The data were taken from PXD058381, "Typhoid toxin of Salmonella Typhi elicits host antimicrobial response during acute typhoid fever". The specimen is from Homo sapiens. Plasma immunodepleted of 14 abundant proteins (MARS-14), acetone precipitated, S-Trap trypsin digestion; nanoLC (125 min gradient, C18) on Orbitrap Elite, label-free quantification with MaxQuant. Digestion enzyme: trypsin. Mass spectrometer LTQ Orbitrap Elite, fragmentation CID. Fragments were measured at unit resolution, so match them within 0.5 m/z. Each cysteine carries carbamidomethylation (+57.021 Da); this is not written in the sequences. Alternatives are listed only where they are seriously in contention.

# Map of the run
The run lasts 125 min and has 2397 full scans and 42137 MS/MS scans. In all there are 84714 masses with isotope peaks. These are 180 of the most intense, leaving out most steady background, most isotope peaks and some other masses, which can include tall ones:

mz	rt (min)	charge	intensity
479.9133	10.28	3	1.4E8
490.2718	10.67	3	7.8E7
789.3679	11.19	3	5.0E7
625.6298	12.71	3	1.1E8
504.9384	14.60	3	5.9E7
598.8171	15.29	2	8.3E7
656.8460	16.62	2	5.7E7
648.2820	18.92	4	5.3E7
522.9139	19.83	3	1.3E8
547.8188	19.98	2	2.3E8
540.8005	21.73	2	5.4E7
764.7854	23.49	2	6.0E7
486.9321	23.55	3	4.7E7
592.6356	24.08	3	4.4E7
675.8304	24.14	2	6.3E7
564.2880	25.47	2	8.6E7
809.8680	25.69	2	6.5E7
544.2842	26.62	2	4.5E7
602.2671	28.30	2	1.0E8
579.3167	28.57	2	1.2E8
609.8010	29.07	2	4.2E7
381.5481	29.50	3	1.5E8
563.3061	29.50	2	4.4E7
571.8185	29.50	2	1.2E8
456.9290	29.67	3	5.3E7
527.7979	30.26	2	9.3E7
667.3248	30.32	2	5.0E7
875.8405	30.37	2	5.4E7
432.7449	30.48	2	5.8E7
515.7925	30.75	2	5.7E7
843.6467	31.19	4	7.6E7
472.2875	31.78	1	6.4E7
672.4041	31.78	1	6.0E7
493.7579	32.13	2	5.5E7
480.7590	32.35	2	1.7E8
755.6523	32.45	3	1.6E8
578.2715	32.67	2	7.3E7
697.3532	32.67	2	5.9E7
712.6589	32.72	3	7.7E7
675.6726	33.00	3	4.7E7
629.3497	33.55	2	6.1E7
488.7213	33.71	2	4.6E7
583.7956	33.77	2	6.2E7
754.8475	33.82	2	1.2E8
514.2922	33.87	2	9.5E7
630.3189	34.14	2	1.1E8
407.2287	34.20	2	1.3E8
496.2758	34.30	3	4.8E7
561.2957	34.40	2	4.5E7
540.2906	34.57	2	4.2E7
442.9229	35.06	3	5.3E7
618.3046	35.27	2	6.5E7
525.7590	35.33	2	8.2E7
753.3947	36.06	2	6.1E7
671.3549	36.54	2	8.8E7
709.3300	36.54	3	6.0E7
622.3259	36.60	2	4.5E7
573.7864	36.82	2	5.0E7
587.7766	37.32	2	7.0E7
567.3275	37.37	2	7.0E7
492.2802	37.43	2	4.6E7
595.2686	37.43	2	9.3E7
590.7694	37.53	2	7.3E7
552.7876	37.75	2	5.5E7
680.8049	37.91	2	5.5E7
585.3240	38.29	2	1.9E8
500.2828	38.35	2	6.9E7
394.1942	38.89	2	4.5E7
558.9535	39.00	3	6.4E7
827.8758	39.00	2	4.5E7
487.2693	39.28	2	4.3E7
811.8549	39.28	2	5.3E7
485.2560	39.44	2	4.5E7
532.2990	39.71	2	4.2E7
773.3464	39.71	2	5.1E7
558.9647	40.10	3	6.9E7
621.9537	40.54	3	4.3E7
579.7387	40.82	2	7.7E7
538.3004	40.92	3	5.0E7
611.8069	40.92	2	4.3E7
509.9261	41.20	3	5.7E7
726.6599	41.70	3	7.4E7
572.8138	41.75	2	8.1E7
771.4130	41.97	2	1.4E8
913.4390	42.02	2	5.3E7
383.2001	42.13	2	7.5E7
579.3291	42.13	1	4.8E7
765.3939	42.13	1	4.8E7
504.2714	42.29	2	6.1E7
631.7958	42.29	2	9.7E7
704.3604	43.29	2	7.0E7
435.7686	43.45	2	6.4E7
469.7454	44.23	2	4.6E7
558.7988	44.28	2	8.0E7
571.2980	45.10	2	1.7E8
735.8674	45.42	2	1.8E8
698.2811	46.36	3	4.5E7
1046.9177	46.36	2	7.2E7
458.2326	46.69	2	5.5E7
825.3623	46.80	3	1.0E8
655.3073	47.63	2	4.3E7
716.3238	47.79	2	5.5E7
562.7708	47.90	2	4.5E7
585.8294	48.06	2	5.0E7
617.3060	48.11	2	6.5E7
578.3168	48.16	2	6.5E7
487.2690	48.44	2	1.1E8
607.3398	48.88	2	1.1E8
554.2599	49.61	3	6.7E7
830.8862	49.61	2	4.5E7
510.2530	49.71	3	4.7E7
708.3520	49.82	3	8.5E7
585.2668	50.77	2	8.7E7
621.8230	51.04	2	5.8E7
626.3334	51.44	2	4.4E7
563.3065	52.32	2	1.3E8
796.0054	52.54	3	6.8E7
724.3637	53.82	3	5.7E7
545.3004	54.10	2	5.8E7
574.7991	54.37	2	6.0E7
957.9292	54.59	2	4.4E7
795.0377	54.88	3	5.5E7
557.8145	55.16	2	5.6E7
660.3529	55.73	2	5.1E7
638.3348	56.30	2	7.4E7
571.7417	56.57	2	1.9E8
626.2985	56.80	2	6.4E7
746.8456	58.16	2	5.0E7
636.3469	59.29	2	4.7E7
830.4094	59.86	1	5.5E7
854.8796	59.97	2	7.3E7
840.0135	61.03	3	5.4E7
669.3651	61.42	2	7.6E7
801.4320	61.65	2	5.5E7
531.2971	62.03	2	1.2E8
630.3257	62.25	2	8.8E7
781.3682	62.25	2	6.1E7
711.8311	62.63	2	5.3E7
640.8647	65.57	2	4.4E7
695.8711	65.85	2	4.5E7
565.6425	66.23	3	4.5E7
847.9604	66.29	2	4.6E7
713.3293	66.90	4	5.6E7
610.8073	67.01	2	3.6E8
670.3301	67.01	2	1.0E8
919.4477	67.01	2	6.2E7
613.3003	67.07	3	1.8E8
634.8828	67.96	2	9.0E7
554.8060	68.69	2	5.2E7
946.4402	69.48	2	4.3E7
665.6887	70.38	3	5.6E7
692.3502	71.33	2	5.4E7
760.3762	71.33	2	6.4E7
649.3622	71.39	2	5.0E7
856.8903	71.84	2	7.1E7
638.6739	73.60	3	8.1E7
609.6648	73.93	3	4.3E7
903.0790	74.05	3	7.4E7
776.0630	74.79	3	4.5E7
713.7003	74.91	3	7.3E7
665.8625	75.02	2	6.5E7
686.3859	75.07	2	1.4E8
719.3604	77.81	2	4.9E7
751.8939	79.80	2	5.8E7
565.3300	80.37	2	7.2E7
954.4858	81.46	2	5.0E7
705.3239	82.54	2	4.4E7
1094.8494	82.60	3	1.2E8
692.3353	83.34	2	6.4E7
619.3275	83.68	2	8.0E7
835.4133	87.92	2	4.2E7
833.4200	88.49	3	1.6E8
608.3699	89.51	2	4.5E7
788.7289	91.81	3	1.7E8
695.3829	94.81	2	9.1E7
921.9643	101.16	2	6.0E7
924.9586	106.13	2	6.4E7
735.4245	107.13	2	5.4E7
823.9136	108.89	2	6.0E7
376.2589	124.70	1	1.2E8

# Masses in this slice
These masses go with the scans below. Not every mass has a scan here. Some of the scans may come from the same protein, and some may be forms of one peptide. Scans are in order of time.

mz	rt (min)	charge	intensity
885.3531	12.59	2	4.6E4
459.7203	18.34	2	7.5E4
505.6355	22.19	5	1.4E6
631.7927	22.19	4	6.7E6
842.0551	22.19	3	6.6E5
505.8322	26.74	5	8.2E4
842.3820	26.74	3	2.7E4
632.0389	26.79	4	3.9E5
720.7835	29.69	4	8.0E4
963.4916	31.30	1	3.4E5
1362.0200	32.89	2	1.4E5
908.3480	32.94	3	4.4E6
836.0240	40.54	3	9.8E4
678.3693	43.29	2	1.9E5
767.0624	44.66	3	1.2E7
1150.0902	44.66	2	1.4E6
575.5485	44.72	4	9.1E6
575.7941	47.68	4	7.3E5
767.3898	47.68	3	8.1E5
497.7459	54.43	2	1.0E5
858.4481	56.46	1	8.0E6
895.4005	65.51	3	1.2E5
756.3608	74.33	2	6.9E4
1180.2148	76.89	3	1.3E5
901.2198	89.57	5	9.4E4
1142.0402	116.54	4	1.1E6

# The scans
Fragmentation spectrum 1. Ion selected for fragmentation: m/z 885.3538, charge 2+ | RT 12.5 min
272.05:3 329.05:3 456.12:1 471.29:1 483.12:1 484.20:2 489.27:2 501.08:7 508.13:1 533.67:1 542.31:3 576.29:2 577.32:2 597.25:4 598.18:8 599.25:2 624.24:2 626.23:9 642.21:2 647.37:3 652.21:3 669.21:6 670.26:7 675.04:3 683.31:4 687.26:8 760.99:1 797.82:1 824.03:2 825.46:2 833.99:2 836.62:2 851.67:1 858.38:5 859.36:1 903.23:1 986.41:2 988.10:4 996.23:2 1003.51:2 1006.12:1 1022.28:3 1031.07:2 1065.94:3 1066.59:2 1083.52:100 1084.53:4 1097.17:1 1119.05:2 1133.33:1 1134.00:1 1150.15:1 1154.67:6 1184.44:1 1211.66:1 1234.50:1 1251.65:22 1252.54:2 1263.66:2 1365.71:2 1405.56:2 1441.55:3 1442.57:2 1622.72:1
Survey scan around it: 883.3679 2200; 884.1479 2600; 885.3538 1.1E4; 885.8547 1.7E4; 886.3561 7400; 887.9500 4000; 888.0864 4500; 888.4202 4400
Peak annotations: 272.05 b2-H2O; 489.27 y4; 501.08 b4-H2O; 542.31 y11++; 576.29 y5; 598.18 b5-H2O; 626.23 y13++; 647.37 y6; 669.21 b6-H2O; 670.26 b6-NH3; 683.31 y14++; 687.26 b6; 858.38 y9; 859.36 y9 isotope; 986.41 y10; 1083.52 y11; 1084.53 y11 isotope; 1154.67 y12; 1251.65 y13; 1252.54 y13 isotope; 1441.55 b14; 1442.57 b14 isotope
Potential peptides:
1. ECDNPAPQN[-17.0265]GGASCPGR - fair, 65%
2. ECDNPAPQ[-17.0265]NGGASCPGR - speculative, 5%
These differ only in where the modification sits.

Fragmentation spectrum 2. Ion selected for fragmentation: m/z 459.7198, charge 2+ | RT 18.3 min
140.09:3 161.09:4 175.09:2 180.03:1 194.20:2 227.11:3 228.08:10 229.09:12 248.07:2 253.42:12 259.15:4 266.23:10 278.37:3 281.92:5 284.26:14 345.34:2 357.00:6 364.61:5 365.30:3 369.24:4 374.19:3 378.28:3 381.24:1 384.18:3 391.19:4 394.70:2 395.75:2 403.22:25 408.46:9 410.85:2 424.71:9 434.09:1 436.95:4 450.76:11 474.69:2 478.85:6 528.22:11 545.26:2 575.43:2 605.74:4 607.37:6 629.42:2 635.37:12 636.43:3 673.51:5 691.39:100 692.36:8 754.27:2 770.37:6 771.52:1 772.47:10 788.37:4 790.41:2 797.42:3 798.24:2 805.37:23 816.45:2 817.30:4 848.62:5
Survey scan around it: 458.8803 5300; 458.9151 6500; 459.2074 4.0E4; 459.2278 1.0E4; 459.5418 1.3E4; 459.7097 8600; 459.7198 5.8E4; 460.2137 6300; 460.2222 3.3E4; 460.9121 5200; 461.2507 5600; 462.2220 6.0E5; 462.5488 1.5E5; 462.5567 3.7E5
Peak annotations: 228.08 b2; 266.23 y2-H2O; 284.26 y2; 374.19 b3-NH3; 391.19 b3; 403.22 y6++; 450.76 precursor-H2O++; 528.22 y4; 607.37 a5; 635.37 b5; 636.43 b5 isotope; 691.39 y5; 692.36 y5 isotope; 772.47 b6; 788.37 y6-NH3; 805.37 y6
Potential peptides:
1. INYEDHK - firm, 99%

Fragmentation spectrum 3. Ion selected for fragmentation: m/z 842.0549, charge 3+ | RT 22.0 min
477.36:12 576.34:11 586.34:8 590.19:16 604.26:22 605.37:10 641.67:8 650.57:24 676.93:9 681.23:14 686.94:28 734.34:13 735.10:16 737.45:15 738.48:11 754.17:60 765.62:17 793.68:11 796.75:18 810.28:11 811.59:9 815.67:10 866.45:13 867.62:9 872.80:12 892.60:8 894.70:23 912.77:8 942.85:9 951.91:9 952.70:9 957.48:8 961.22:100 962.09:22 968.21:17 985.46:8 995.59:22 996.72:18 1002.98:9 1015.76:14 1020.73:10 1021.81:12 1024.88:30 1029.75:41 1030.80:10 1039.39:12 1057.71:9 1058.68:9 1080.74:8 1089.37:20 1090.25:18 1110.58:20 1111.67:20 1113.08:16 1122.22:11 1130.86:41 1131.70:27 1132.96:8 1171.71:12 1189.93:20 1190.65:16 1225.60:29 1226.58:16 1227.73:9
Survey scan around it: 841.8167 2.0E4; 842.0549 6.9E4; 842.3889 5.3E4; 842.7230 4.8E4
Peak annotations: 477.36 y4; 590.19 y5; 604.26 b5; 605.37 b5 isotope; 650.57 b11++; 734.34 y12++; 737.45 y6; 754.17 y19+++; 765.62 b13++; 866.45 y7; 867.62 y7 isotope; 894.70 b15++; 912.77 y15++; 961.22 y16++; 968.21 b16++; 995.59 y8; 1024.88 b17++; 1029.75 y17++; 1089.37 b18++; 1110.58 y9; 1130.86 y19++; 1171.71 b10; 1189.93 b20++; 1225.60 y10; 1226.58 y10 isotope
Potential peptides:
1. TYSDHPEKVNKDDEEFIESNK - firm, 99%

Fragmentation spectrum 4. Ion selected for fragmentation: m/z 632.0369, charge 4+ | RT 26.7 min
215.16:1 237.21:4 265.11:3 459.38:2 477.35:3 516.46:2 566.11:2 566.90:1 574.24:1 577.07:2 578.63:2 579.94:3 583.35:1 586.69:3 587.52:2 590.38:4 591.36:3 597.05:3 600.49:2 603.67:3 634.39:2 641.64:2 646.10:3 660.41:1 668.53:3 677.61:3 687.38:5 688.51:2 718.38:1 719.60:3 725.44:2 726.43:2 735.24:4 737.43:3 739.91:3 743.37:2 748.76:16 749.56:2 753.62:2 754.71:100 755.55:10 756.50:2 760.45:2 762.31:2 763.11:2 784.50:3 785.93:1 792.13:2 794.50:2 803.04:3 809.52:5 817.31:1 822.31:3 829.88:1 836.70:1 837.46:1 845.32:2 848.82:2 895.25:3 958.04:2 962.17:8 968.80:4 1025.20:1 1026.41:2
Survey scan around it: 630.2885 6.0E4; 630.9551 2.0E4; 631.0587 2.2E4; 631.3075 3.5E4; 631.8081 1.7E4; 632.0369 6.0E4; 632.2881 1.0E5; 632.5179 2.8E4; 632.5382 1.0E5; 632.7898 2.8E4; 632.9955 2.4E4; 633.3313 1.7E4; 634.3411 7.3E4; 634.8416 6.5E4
Against scan 3, the neutral mass is about 0.98 Da heavier. Shared peaks include that scan's y4, y5 and y6.
Peak annotations: 237.21 a2; 265.11 b2; 477.35 y4; 590.38 y5; 677.61 y11++; 737.43 y6; 748.76 y19-H2O+++ or y19-NH3+++; 754.71 y19+++; 784.50 y13++
Potential peptides:
1. TYSDHPEKVN[+0.9840]KDDEEFIESNK - good, 90%

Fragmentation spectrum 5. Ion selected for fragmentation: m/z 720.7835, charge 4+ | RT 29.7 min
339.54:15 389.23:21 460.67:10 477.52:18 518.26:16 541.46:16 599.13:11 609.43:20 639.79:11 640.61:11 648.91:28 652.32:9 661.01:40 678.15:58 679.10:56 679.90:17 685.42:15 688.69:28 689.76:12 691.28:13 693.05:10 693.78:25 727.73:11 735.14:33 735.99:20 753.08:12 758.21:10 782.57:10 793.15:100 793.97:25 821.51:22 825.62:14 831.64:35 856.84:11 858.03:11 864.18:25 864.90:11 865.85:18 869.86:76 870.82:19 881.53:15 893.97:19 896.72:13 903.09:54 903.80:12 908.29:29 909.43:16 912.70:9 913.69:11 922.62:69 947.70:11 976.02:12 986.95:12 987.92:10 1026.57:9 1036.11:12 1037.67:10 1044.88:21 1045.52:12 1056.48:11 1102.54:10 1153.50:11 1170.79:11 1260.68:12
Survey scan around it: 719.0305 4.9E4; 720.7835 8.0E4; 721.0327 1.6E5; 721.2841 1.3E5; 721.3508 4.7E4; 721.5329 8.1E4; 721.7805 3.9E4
Peak annotations: 389.23 y3; 518.26 y4; 541.46 b9++; 678.15 y5; 735.14 b12++ or b19+++; 793.15 y6; 793.97 y6 isotope; 821.51 b14++; 831.64 b21+++; 864.90 b15++; 869.86 b22+++; 908.29 y7; 909.43 y7 isotope; 922.62 b16++; 986.95 b17++
Potential peptides:
1. RHLVCN[+0.9840]GDQDCLDGSDEDDCEDVR - good, 85%

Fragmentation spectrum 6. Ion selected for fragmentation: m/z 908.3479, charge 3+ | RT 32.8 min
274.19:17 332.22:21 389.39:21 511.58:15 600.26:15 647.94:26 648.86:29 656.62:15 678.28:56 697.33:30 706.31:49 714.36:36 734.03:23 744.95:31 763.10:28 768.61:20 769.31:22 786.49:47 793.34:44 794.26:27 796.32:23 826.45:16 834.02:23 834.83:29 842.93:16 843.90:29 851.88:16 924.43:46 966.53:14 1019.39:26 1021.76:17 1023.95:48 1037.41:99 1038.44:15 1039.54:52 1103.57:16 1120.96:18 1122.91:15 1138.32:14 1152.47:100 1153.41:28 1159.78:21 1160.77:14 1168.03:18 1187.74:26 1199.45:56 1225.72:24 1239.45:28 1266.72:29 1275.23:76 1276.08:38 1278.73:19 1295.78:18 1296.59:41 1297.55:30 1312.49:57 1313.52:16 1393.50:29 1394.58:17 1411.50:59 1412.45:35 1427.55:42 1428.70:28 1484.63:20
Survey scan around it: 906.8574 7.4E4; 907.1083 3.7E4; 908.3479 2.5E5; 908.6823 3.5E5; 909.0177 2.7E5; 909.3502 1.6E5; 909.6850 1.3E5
Relative to scan 5, this peptide measures about 157.08 Da lighter. The peaks in common include scan 5's y5 and y6. Moved by the same mass, divided by the ion's charge: that scan's b15++ to 786.49 (b14++ here), b16++ to 843.90 (b15++ here).
Peak annotations: 274.19 y2; 332.22 b3-H2O; 600.26 b10++; 647.94 b11-H2O++; 648.86 y11++; 678.28 y5; 697.33 y12-H2O++; 706.31 y12++; 714.36 b12++; 734.03 b13-H2O++; 763.10 y13++; 786.49 b14++; 793.34 y6; 794.26 y6 isotope; 796.32 b7; 834.02 y14-H2O++; 842.93 y14++; 843.90 b15++; 924.43 b8; 1019.39 y8-H2O; 1021.76 y17++; 1037.41 y8; 1038.44 y8 isotope; 1039.54 b9; 1103.57 b19++; 1152.47 y9; 1153.41 y9 isotope; 1168.03 b20++; 1187.74 y20++; 1199.45 b10; 1225.72 b21++; 1239.45 y10; 1275.23 b22++; 1296.59 y11; 1297.55 y11 isotope; 1312.49 b11; 1313.52 b11 isotope; 1393.50 y12-H2O; 1394.58 y12-H2O isotope; 1411.50 y12; 1412.45 y12 isotope; 1427.55 b12; 1428.70 b12 isotope; 1484.63 b13
Potential peptides:
1. HLVCNGDQDCLDGSDEDDCEDVR - firm, 99%

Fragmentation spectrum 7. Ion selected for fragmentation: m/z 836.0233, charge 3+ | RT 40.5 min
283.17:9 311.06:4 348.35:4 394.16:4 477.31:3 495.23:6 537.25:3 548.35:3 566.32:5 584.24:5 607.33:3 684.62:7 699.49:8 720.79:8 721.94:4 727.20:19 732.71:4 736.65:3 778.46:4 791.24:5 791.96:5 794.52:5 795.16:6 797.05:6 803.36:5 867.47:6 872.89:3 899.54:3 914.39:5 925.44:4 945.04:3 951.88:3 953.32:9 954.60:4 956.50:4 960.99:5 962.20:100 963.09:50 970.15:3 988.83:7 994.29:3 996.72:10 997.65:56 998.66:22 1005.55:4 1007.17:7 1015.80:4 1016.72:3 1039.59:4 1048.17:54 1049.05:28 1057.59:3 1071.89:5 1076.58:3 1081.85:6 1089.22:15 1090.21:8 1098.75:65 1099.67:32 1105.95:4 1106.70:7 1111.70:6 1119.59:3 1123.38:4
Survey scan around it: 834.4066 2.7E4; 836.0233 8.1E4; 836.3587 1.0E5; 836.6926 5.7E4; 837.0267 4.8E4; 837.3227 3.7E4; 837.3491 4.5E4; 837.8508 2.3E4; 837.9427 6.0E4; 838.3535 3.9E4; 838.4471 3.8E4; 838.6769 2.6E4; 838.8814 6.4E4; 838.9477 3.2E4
Peak annotations: 283.17 a2; 348.35 y3; 477.31 y4; 778.46 b7-H2O; 867.47 y7; 953.32 y16-H2O++; 962.20 y16++; 996.72 y8; 997.65 y17++; 1015.80 b17++; 1048.17 y18++; 1098.75 y19++; 1111.70 y9
Potential peptides:
1. M[+31.9898]FTTAPDQVDKEDEDFQESNK - good, 85%

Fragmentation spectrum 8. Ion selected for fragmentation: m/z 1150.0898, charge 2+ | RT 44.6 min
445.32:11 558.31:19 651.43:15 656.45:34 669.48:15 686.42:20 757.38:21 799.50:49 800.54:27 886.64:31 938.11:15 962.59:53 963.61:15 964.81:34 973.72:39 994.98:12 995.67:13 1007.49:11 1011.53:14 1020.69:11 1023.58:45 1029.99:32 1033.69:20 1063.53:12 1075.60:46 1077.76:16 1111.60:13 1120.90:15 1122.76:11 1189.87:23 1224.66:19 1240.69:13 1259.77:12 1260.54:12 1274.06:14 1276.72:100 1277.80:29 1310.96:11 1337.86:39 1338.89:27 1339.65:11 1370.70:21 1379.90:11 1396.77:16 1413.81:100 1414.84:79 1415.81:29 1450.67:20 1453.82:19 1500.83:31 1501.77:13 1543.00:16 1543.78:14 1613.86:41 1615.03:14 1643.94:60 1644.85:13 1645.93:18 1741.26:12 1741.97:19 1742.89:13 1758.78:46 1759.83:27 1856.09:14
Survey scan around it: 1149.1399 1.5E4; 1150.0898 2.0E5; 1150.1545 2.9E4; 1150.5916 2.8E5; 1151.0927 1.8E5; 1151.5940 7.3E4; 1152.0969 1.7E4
Peak annotations: 558.31 y5; 656.45 b6; 669.48 b12++ or y6-NH3; 686.42 y6; 757.38 b7; 799.50 y7; 800.54 y7 isotope; 886.64 b8; 962.59 y8; 963.61 y8 isotope; 995.67 a9; 1023.58 b9; 1029.99 y18++; 1075.60 y9; 1189.87 y10; 1224.66 b11; 1259.77 y11-NH3; 1276.72 y11; 1277.80 y11 isotope; 1337.86 b12; 1338.89 b12 isotope; 1396.77 y12-NH3; 1413.81 y12; 1414.84 y12 isotope; 1500.83 b13; 1501.77 b13 isotope; 1543.00 y13; 1613.86 b14; 1615.03 b14 isotope; 1643.94 y14; 1644.85 y14 isotope; 1741.97 b15; 1742.89 b15 isotope; 1758.78 y15; 1759.83 y15 isotope; 1856.09 b16
Potential peptides:
1. KLISVDTEHSNIYLQNGPDR - firm, 99%

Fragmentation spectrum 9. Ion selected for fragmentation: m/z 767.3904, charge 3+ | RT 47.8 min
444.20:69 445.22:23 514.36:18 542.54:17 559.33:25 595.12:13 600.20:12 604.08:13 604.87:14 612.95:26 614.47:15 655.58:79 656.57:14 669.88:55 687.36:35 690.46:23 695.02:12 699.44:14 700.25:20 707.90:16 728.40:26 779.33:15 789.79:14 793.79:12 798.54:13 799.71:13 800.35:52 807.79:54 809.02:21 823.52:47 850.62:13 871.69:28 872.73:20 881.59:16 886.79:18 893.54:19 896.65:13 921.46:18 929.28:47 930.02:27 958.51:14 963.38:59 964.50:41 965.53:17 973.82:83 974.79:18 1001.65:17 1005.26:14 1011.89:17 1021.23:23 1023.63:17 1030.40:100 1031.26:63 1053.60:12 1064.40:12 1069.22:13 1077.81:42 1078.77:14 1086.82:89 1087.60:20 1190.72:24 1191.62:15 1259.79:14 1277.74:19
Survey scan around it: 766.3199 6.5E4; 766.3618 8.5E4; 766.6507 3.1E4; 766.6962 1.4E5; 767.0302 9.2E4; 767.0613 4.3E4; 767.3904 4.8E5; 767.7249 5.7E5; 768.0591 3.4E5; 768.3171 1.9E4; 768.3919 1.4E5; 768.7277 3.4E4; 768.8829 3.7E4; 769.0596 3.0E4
Peak annotations: 444.20 y4; 445.22 y4 isotope; 559.33 y5; 612.95 b11++; 687.36 y6; 707.90 y12++; 798.54 b14-H2O++; 800.35 y7; 807.79 b14++; 871.69 b15++ or y15-H2O++; 929.28 b16++; 930.02 y16++; 963.38 y8; 964.50 y8 isotope; 973.82 y17++; 1023.63 b9; 1030.40 y18++; 1086.82 y19++; 1190.72 y10; 1191.62 y10 isotope; 1277.74 y11
Potential peptides:
1. KLISVDTEHSNIYLQN[+0.9840]GPDR - good, 90%

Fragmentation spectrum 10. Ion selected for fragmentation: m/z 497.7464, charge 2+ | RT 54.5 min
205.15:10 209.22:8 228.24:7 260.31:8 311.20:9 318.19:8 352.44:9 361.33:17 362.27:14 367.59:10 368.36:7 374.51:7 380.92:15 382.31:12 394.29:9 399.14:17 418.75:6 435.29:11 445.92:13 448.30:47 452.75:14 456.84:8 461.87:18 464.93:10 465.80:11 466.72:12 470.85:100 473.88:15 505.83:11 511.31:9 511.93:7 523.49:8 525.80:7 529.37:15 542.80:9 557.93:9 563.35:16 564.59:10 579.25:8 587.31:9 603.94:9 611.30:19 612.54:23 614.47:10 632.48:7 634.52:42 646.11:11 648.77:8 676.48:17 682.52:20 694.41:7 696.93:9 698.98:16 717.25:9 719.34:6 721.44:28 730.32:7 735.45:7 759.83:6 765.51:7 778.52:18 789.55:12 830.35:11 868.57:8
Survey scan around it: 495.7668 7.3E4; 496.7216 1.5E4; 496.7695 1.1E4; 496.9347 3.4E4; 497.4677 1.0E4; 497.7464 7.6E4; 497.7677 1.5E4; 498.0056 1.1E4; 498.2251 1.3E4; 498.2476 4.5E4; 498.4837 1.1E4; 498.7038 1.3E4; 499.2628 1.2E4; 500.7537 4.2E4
Peak annotations: 260.31 y2; 361.33 y3 or b4; 448.30 y4; 529.37 b5-H2O; 634.52 y5; 721.44 y6; 735.45 b7; 778.52 y7
Potential peptides:
1. [+27.9949]-STGSWSTLK - fair, 80%
2. S[+27.9949]TGSWSTLK - speculative, 10%
These differ only in where the modification sits.

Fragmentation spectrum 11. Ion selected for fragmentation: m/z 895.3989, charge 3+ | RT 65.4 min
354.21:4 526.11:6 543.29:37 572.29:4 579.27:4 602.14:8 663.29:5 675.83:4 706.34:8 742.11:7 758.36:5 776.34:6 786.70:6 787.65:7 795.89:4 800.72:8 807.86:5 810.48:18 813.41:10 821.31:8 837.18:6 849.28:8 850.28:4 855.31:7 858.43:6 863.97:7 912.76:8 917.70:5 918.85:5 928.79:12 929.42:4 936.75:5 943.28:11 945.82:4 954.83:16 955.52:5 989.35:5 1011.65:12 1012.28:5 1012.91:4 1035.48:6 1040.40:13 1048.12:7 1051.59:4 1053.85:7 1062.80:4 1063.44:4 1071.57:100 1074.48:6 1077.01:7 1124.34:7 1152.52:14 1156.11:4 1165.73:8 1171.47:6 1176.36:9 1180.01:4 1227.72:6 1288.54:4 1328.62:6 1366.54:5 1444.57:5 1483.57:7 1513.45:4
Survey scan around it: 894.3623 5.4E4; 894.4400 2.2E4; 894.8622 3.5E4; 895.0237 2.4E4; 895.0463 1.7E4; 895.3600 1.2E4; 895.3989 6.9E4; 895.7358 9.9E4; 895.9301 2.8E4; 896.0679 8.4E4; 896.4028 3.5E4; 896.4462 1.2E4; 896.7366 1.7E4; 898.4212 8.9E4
Peak annotations: 543.29 y5; 663.29 b6; 675.83 b13++; 758.36 b7-H2O; 776.34 b7; 810.48 y8; 928.79 b17-H2O++; 954.83 y18++; 1011.65 y10 or y19++; 1051.59 b9; 1071.57 b20++; 1152.52 y22-H2O++; 1165.73 b10; 1176.36 b22++
Potential peptides:
1. W[+31.9898]SGQTAICDNGAGYCSNPGIPIGTR - speculative, 35%

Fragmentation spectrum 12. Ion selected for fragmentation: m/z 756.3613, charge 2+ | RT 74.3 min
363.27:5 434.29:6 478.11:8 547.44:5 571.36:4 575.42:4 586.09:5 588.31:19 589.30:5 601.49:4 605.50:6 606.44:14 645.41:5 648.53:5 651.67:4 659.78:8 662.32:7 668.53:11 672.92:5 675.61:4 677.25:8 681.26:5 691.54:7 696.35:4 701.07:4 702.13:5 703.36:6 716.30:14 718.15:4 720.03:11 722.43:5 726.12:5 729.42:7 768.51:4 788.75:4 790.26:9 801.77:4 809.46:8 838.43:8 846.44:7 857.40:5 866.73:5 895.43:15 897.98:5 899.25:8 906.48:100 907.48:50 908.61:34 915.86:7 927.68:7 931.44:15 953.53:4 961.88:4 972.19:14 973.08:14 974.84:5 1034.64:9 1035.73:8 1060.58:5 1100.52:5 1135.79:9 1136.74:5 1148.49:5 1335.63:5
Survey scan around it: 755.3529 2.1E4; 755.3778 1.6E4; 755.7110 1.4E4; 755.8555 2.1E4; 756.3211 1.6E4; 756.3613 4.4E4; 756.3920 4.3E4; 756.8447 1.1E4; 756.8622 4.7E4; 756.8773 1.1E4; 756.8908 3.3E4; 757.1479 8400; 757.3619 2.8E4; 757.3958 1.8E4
Peak annotations: 363.27 y3; 434.29 y4; 478.11 b4; 547.44 y5; 588.31 b5-H2O; 606.44 b5; 645.41 y6-NH3; 662.32 y6; 668.53 y11-H2O++; 703.36 b6; 809.46 y7; 906.48 y8; 907.48 y8 isotope; 1034.64 y9; 1060.58 b9-H2O; 1135.79 y10; 1136.74 y10 isotope; 1335.63 y11-H2O
Potential peptides:
1. GTW[+31.9898]TQPFDLASTR - good, 90%

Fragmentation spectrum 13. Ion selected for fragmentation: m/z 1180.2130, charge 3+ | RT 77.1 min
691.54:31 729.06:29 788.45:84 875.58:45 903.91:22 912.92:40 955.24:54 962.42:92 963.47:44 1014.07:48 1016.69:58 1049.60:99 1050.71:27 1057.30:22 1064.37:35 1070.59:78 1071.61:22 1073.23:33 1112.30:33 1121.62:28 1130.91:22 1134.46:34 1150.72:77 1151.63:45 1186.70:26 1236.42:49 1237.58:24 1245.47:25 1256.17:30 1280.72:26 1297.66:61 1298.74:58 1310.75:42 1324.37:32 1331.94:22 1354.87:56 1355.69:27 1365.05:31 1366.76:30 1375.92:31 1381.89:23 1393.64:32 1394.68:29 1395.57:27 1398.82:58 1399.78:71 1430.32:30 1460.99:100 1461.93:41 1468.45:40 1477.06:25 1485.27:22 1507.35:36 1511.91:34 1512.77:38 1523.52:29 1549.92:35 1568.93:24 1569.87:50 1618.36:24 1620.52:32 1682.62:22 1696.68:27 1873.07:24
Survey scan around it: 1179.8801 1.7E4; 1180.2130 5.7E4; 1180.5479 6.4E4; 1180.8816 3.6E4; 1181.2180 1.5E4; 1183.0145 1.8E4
Peak annotations: 788.45 y7; 875.58 y8; 962.42 y9; 963.47 y9 isotope; 1014.07 b21++; 1049.60 y10; 1050.71 y10 isotope; 1070.59 b22++; 1073.23 y21++; 1150.72 y11; 1151.63 y11 isotope; 1245.47 b25++; 1280.72 y12-NH3; 1297.66 y12; 1298.74 y12 isotope; 1375.92 b28++; 1393.64 b14; 1394.68 b14 isotope; 1398.82 y13; 1460.99 y29++; 1468.45 b30++; 1511.91 y14; 1512.77 y14 isotope; 1523.52 b31-H2O++; 1549.92 b16; 1568.93 y15; 1618.36 b33++; 1682.62 b34++; 1696.68 b17
Potential peptides:
1. ADIGCTPGSGKDYAGVFSDAGLTFTSSSGQQTAQR isolated at M+1 - good, 90%

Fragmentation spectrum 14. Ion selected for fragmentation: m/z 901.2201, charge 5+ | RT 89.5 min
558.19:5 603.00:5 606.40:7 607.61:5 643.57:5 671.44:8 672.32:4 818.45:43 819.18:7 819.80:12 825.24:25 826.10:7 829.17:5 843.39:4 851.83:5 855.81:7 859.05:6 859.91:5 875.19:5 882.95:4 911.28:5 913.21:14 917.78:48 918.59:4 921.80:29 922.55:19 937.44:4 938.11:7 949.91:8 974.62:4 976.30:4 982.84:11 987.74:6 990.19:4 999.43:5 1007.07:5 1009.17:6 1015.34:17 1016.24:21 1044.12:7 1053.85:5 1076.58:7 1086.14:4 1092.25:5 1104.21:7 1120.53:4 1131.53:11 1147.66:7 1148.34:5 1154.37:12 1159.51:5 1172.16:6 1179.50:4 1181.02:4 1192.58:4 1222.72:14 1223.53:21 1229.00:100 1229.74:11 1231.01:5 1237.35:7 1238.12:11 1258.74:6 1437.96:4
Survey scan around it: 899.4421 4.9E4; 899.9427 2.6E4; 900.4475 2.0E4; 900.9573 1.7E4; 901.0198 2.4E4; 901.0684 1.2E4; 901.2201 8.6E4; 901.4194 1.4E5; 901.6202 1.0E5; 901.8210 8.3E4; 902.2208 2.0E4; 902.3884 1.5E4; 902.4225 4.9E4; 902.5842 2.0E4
Peak annotations: 558.19 b5; 671.44 b6; 672.32 b6 isotope; 818.45 b7; 825.24 y22+++; 913.21 b16-H2O++; 921.80 b16++; 1015.34 b17++; 1016.24 y18++; 1222.72 y32-H2O+++; 1223.53 y11; 1229.00 y32+++
Potential peptides:
1. RDTANLFPQTSLTLHM[+15.9949]WPDTEGTFNVECLTTDHYTGGMK isolated at M+1 - fair, 70%
2. RDTANLFPQTSLTLHM[+15.9949]WPDTEGTFN[+0.9840]VECLTTDHYTGGMK - speculative, 10%

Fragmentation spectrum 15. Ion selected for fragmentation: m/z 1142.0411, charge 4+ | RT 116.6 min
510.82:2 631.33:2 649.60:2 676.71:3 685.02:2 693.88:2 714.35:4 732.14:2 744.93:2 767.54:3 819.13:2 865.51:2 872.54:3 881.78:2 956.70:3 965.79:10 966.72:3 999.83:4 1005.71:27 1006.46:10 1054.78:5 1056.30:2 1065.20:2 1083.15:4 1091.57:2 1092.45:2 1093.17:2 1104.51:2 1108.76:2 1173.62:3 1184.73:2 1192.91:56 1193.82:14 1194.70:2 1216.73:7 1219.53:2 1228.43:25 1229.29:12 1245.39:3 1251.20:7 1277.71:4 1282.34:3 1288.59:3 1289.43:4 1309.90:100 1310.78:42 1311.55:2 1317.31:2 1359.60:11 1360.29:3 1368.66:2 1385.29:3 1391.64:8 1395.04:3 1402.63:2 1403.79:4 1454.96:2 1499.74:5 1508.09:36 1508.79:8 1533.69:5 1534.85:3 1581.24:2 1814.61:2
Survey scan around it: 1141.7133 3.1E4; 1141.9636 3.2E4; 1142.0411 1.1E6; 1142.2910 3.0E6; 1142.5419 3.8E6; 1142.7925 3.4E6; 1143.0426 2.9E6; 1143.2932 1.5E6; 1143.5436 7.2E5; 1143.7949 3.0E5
Peak annotations: none made
Potential peptides: not identified

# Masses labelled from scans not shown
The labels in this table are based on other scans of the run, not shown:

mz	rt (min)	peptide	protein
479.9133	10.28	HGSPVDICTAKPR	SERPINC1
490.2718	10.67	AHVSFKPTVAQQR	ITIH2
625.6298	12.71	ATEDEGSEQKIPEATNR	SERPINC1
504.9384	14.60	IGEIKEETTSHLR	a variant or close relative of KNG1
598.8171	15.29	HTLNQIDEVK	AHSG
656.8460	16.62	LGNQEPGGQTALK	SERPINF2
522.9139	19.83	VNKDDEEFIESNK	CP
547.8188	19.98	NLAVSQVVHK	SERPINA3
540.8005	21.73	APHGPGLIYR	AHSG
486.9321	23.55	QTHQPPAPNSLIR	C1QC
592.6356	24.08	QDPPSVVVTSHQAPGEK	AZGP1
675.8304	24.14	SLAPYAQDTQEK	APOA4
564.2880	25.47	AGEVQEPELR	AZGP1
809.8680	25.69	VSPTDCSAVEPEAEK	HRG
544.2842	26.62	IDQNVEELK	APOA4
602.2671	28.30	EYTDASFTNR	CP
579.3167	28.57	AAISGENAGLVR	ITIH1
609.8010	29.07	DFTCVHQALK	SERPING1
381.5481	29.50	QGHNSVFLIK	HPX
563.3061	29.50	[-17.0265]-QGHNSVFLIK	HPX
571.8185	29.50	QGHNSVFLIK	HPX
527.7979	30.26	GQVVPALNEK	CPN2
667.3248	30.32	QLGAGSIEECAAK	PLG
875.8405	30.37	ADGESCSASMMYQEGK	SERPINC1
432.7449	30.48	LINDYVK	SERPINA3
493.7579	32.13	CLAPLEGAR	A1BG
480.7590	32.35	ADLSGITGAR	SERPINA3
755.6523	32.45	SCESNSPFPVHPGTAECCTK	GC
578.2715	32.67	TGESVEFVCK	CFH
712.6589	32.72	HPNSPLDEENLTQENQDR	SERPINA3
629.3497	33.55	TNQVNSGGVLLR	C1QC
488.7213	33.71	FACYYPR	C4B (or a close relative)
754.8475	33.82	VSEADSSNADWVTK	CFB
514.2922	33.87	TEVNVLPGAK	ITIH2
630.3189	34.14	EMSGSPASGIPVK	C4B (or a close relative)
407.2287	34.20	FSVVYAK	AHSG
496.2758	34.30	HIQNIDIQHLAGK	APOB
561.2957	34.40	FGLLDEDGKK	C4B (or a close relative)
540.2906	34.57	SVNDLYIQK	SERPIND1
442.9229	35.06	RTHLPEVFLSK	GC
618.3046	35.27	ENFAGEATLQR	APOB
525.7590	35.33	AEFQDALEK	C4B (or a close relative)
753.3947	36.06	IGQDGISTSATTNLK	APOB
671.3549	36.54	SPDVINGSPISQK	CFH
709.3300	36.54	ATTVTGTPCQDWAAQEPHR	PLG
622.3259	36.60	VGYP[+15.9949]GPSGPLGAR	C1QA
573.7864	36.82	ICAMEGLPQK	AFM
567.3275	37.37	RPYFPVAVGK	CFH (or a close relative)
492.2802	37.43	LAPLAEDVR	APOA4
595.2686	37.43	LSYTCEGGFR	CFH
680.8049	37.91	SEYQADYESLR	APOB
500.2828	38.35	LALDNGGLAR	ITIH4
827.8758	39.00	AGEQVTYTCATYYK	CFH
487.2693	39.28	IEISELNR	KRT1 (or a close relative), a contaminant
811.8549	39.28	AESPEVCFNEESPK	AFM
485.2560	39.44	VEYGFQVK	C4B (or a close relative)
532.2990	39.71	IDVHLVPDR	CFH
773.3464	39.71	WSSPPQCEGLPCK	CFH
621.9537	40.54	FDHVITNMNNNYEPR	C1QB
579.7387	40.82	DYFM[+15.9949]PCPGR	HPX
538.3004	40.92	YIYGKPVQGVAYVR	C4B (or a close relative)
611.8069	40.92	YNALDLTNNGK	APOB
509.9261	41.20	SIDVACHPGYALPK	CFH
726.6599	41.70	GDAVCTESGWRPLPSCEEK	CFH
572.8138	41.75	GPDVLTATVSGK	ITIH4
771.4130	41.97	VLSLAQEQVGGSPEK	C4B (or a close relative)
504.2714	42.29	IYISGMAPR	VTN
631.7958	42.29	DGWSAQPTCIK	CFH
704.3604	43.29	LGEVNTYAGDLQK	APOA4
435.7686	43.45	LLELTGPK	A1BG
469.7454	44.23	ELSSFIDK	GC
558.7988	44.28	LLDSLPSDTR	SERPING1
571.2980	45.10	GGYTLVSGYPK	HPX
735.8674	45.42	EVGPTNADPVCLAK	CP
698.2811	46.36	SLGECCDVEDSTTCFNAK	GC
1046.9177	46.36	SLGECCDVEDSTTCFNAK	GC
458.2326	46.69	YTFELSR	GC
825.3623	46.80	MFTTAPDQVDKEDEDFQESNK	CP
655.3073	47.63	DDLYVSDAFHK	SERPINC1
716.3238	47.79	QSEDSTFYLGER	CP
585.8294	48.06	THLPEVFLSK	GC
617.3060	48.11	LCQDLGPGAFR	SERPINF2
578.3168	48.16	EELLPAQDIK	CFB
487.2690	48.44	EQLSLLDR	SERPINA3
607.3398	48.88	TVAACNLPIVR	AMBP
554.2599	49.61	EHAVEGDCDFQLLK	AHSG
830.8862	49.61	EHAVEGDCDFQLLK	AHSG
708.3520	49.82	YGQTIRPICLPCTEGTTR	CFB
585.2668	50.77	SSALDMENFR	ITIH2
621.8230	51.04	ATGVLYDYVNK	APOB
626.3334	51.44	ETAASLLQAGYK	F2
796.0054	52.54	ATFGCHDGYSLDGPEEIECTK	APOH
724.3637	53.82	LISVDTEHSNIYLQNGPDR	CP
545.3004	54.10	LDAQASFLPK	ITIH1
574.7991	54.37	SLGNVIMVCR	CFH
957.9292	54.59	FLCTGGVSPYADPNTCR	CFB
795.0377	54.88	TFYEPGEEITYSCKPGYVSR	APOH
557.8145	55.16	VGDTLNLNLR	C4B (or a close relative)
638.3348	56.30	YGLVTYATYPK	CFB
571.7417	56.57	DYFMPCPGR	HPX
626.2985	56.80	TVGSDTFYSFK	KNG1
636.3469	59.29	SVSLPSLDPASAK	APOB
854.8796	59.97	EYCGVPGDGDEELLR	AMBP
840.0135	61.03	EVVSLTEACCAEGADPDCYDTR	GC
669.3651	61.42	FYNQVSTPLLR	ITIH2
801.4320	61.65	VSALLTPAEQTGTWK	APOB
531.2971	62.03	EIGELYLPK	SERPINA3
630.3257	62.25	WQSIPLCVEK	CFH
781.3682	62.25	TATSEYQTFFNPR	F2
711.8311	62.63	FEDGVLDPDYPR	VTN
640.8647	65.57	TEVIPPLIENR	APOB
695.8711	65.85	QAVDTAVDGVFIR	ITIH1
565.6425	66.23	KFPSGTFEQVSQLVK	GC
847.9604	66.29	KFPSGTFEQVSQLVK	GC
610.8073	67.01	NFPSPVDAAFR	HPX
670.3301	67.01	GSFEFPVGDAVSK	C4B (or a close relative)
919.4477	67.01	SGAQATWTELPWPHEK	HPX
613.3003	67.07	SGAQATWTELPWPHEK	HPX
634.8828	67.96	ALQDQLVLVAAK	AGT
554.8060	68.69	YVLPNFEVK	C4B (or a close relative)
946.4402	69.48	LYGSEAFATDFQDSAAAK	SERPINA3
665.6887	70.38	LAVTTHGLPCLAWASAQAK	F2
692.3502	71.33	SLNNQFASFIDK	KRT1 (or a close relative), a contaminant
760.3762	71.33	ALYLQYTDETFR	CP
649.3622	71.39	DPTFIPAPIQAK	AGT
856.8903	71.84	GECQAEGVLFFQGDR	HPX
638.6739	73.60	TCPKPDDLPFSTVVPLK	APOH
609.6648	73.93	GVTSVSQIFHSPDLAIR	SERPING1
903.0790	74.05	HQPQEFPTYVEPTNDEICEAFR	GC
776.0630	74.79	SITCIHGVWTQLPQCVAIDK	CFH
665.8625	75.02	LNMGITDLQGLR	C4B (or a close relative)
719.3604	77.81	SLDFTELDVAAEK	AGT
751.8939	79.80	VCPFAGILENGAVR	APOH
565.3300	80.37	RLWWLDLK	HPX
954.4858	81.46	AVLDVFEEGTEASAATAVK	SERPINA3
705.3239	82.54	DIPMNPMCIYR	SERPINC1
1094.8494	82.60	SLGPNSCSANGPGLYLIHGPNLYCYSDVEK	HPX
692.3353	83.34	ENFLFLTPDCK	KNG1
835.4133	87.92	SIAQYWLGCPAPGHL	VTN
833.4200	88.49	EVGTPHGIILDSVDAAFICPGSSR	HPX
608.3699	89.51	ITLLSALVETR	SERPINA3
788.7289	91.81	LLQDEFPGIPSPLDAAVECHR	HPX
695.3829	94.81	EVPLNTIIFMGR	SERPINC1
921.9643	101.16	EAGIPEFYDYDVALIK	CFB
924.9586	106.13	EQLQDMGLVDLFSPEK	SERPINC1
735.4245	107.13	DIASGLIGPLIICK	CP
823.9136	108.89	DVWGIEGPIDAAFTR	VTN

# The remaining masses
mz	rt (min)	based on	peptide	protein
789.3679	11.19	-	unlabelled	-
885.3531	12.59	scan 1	ECDNPAPQN[-17.0265]GGASCPGR (uncertain)	C8A, if the peptide is right
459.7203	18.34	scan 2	INYEDHK	CFB
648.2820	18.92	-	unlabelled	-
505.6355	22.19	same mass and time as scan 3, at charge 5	TYSDHPEKVNKDDEEFIESNK	CP
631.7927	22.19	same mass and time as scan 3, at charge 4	TYSDHPEKVNKDDEEFIESNK	CP
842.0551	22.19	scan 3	TYSDHPEKVNKDDEEFIESNK	CP
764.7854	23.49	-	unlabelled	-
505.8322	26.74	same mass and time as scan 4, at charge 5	TYSDHPEKVN[+0.9840]KDDEEFIESNK	CP
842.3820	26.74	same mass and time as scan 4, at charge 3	TYSDHPEKVN[+0.9840]KDDEEFIESNK	CP
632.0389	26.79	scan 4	TYSDHPEKVN[+0.9840]KDDEEFIESNK	CP
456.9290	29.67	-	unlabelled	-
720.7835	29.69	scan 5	RHLVCN[+0.9840]GDQDCLDGSDEDDCEDVR	C8A
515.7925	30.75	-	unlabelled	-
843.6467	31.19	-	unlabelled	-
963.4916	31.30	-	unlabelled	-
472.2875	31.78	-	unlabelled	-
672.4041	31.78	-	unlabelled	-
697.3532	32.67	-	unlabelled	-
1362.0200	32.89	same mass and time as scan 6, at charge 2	HLVCNGDQDCLDGSDEDDCEDVR	C8A
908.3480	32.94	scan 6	HLVCNGDQDCLDGSDEDDCEDVR	C8A
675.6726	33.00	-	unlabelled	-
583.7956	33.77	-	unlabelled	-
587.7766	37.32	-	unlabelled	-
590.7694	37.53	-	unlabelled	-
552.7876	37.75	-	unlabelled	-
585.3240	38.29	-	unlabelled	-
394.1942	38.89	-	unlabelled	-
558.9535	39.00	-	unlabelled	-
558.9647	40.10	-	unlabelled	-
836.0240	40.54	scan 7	M[+31.9898]FTTAPDQVDKEDEDFQESNK	CP
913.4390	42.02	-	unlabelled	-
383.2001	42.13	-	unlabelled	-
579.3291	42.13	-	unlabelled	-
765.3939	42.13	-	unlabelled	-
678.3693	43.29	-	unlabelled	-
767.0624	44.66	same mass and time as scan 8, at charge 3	KLISVDTEHSNIYLQNGPDR	CP
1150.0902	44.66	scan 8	KLISVDTEHSNIYLQNGPDR	CP
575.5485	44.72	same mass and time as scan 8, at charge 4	KLISVDTEHSNIYLQNGPDR	CP
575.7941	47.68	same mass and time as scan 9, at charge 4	KLISVDTEHSNIYLQN[+0.9840]GPDR	CP
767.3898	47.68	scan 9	KLISVDTEHSNIYLQN[+0.9840]GPDR	CP
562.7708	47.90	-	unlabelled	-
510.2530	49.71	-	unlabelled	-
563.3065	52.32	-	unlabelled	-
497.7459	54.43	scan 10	[+27.9949]-STGSWSTLK (site uncertain)	CFB
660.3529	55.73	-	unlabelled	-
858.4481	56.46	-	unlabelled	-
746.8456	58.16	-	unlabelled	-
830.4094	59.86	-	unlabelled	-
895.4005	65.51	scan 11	W[+31.9898]SGQTAICDNGAGYCSNPGIPIGTR (only a guess)	CFB, if the peptide is right
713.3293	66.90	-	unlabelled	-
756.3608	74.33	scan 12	GTW[+31.9898]TQPFDLASTR	SERPINA6
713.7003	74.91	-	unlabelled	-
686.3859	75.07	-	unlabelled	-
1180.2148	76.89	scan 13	ADIGCTPGSGKDYAGVFSDAGLTFTSSSGQQTAQR isolated at M+1	C3
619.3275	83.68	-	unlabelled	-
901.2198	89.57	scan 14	RDTANLFPQTSLTLHM[+15.9949]WPDTEGTFNVECLTTDHYTGGMK isolated at M+1 (modification uncertain)	CP
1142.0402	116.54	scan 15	unlabelled	-
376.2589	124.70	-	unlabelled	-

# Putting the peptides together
- Scans 2 and 10: 2 peptides of Complement factor B (CFB, P00751). These scans cover residues 78-86 and 342-348 of its 764 residues. Scan 11 may belong here too.
- Scans 3, 4, 7, 8, 9 and 14: 4 peptides of Ceruloplasmin (CP, P00450). These scans cover residues 43-62, 599-619, 672-710 and 937-957 of its 1065 residues.
- Scans 5 and 6: 2 peptides of Complement component C8 alpha chain (C8A, P07357). These scans cover residues 111-134 of its 584 residues. Scan 1 may belong here too.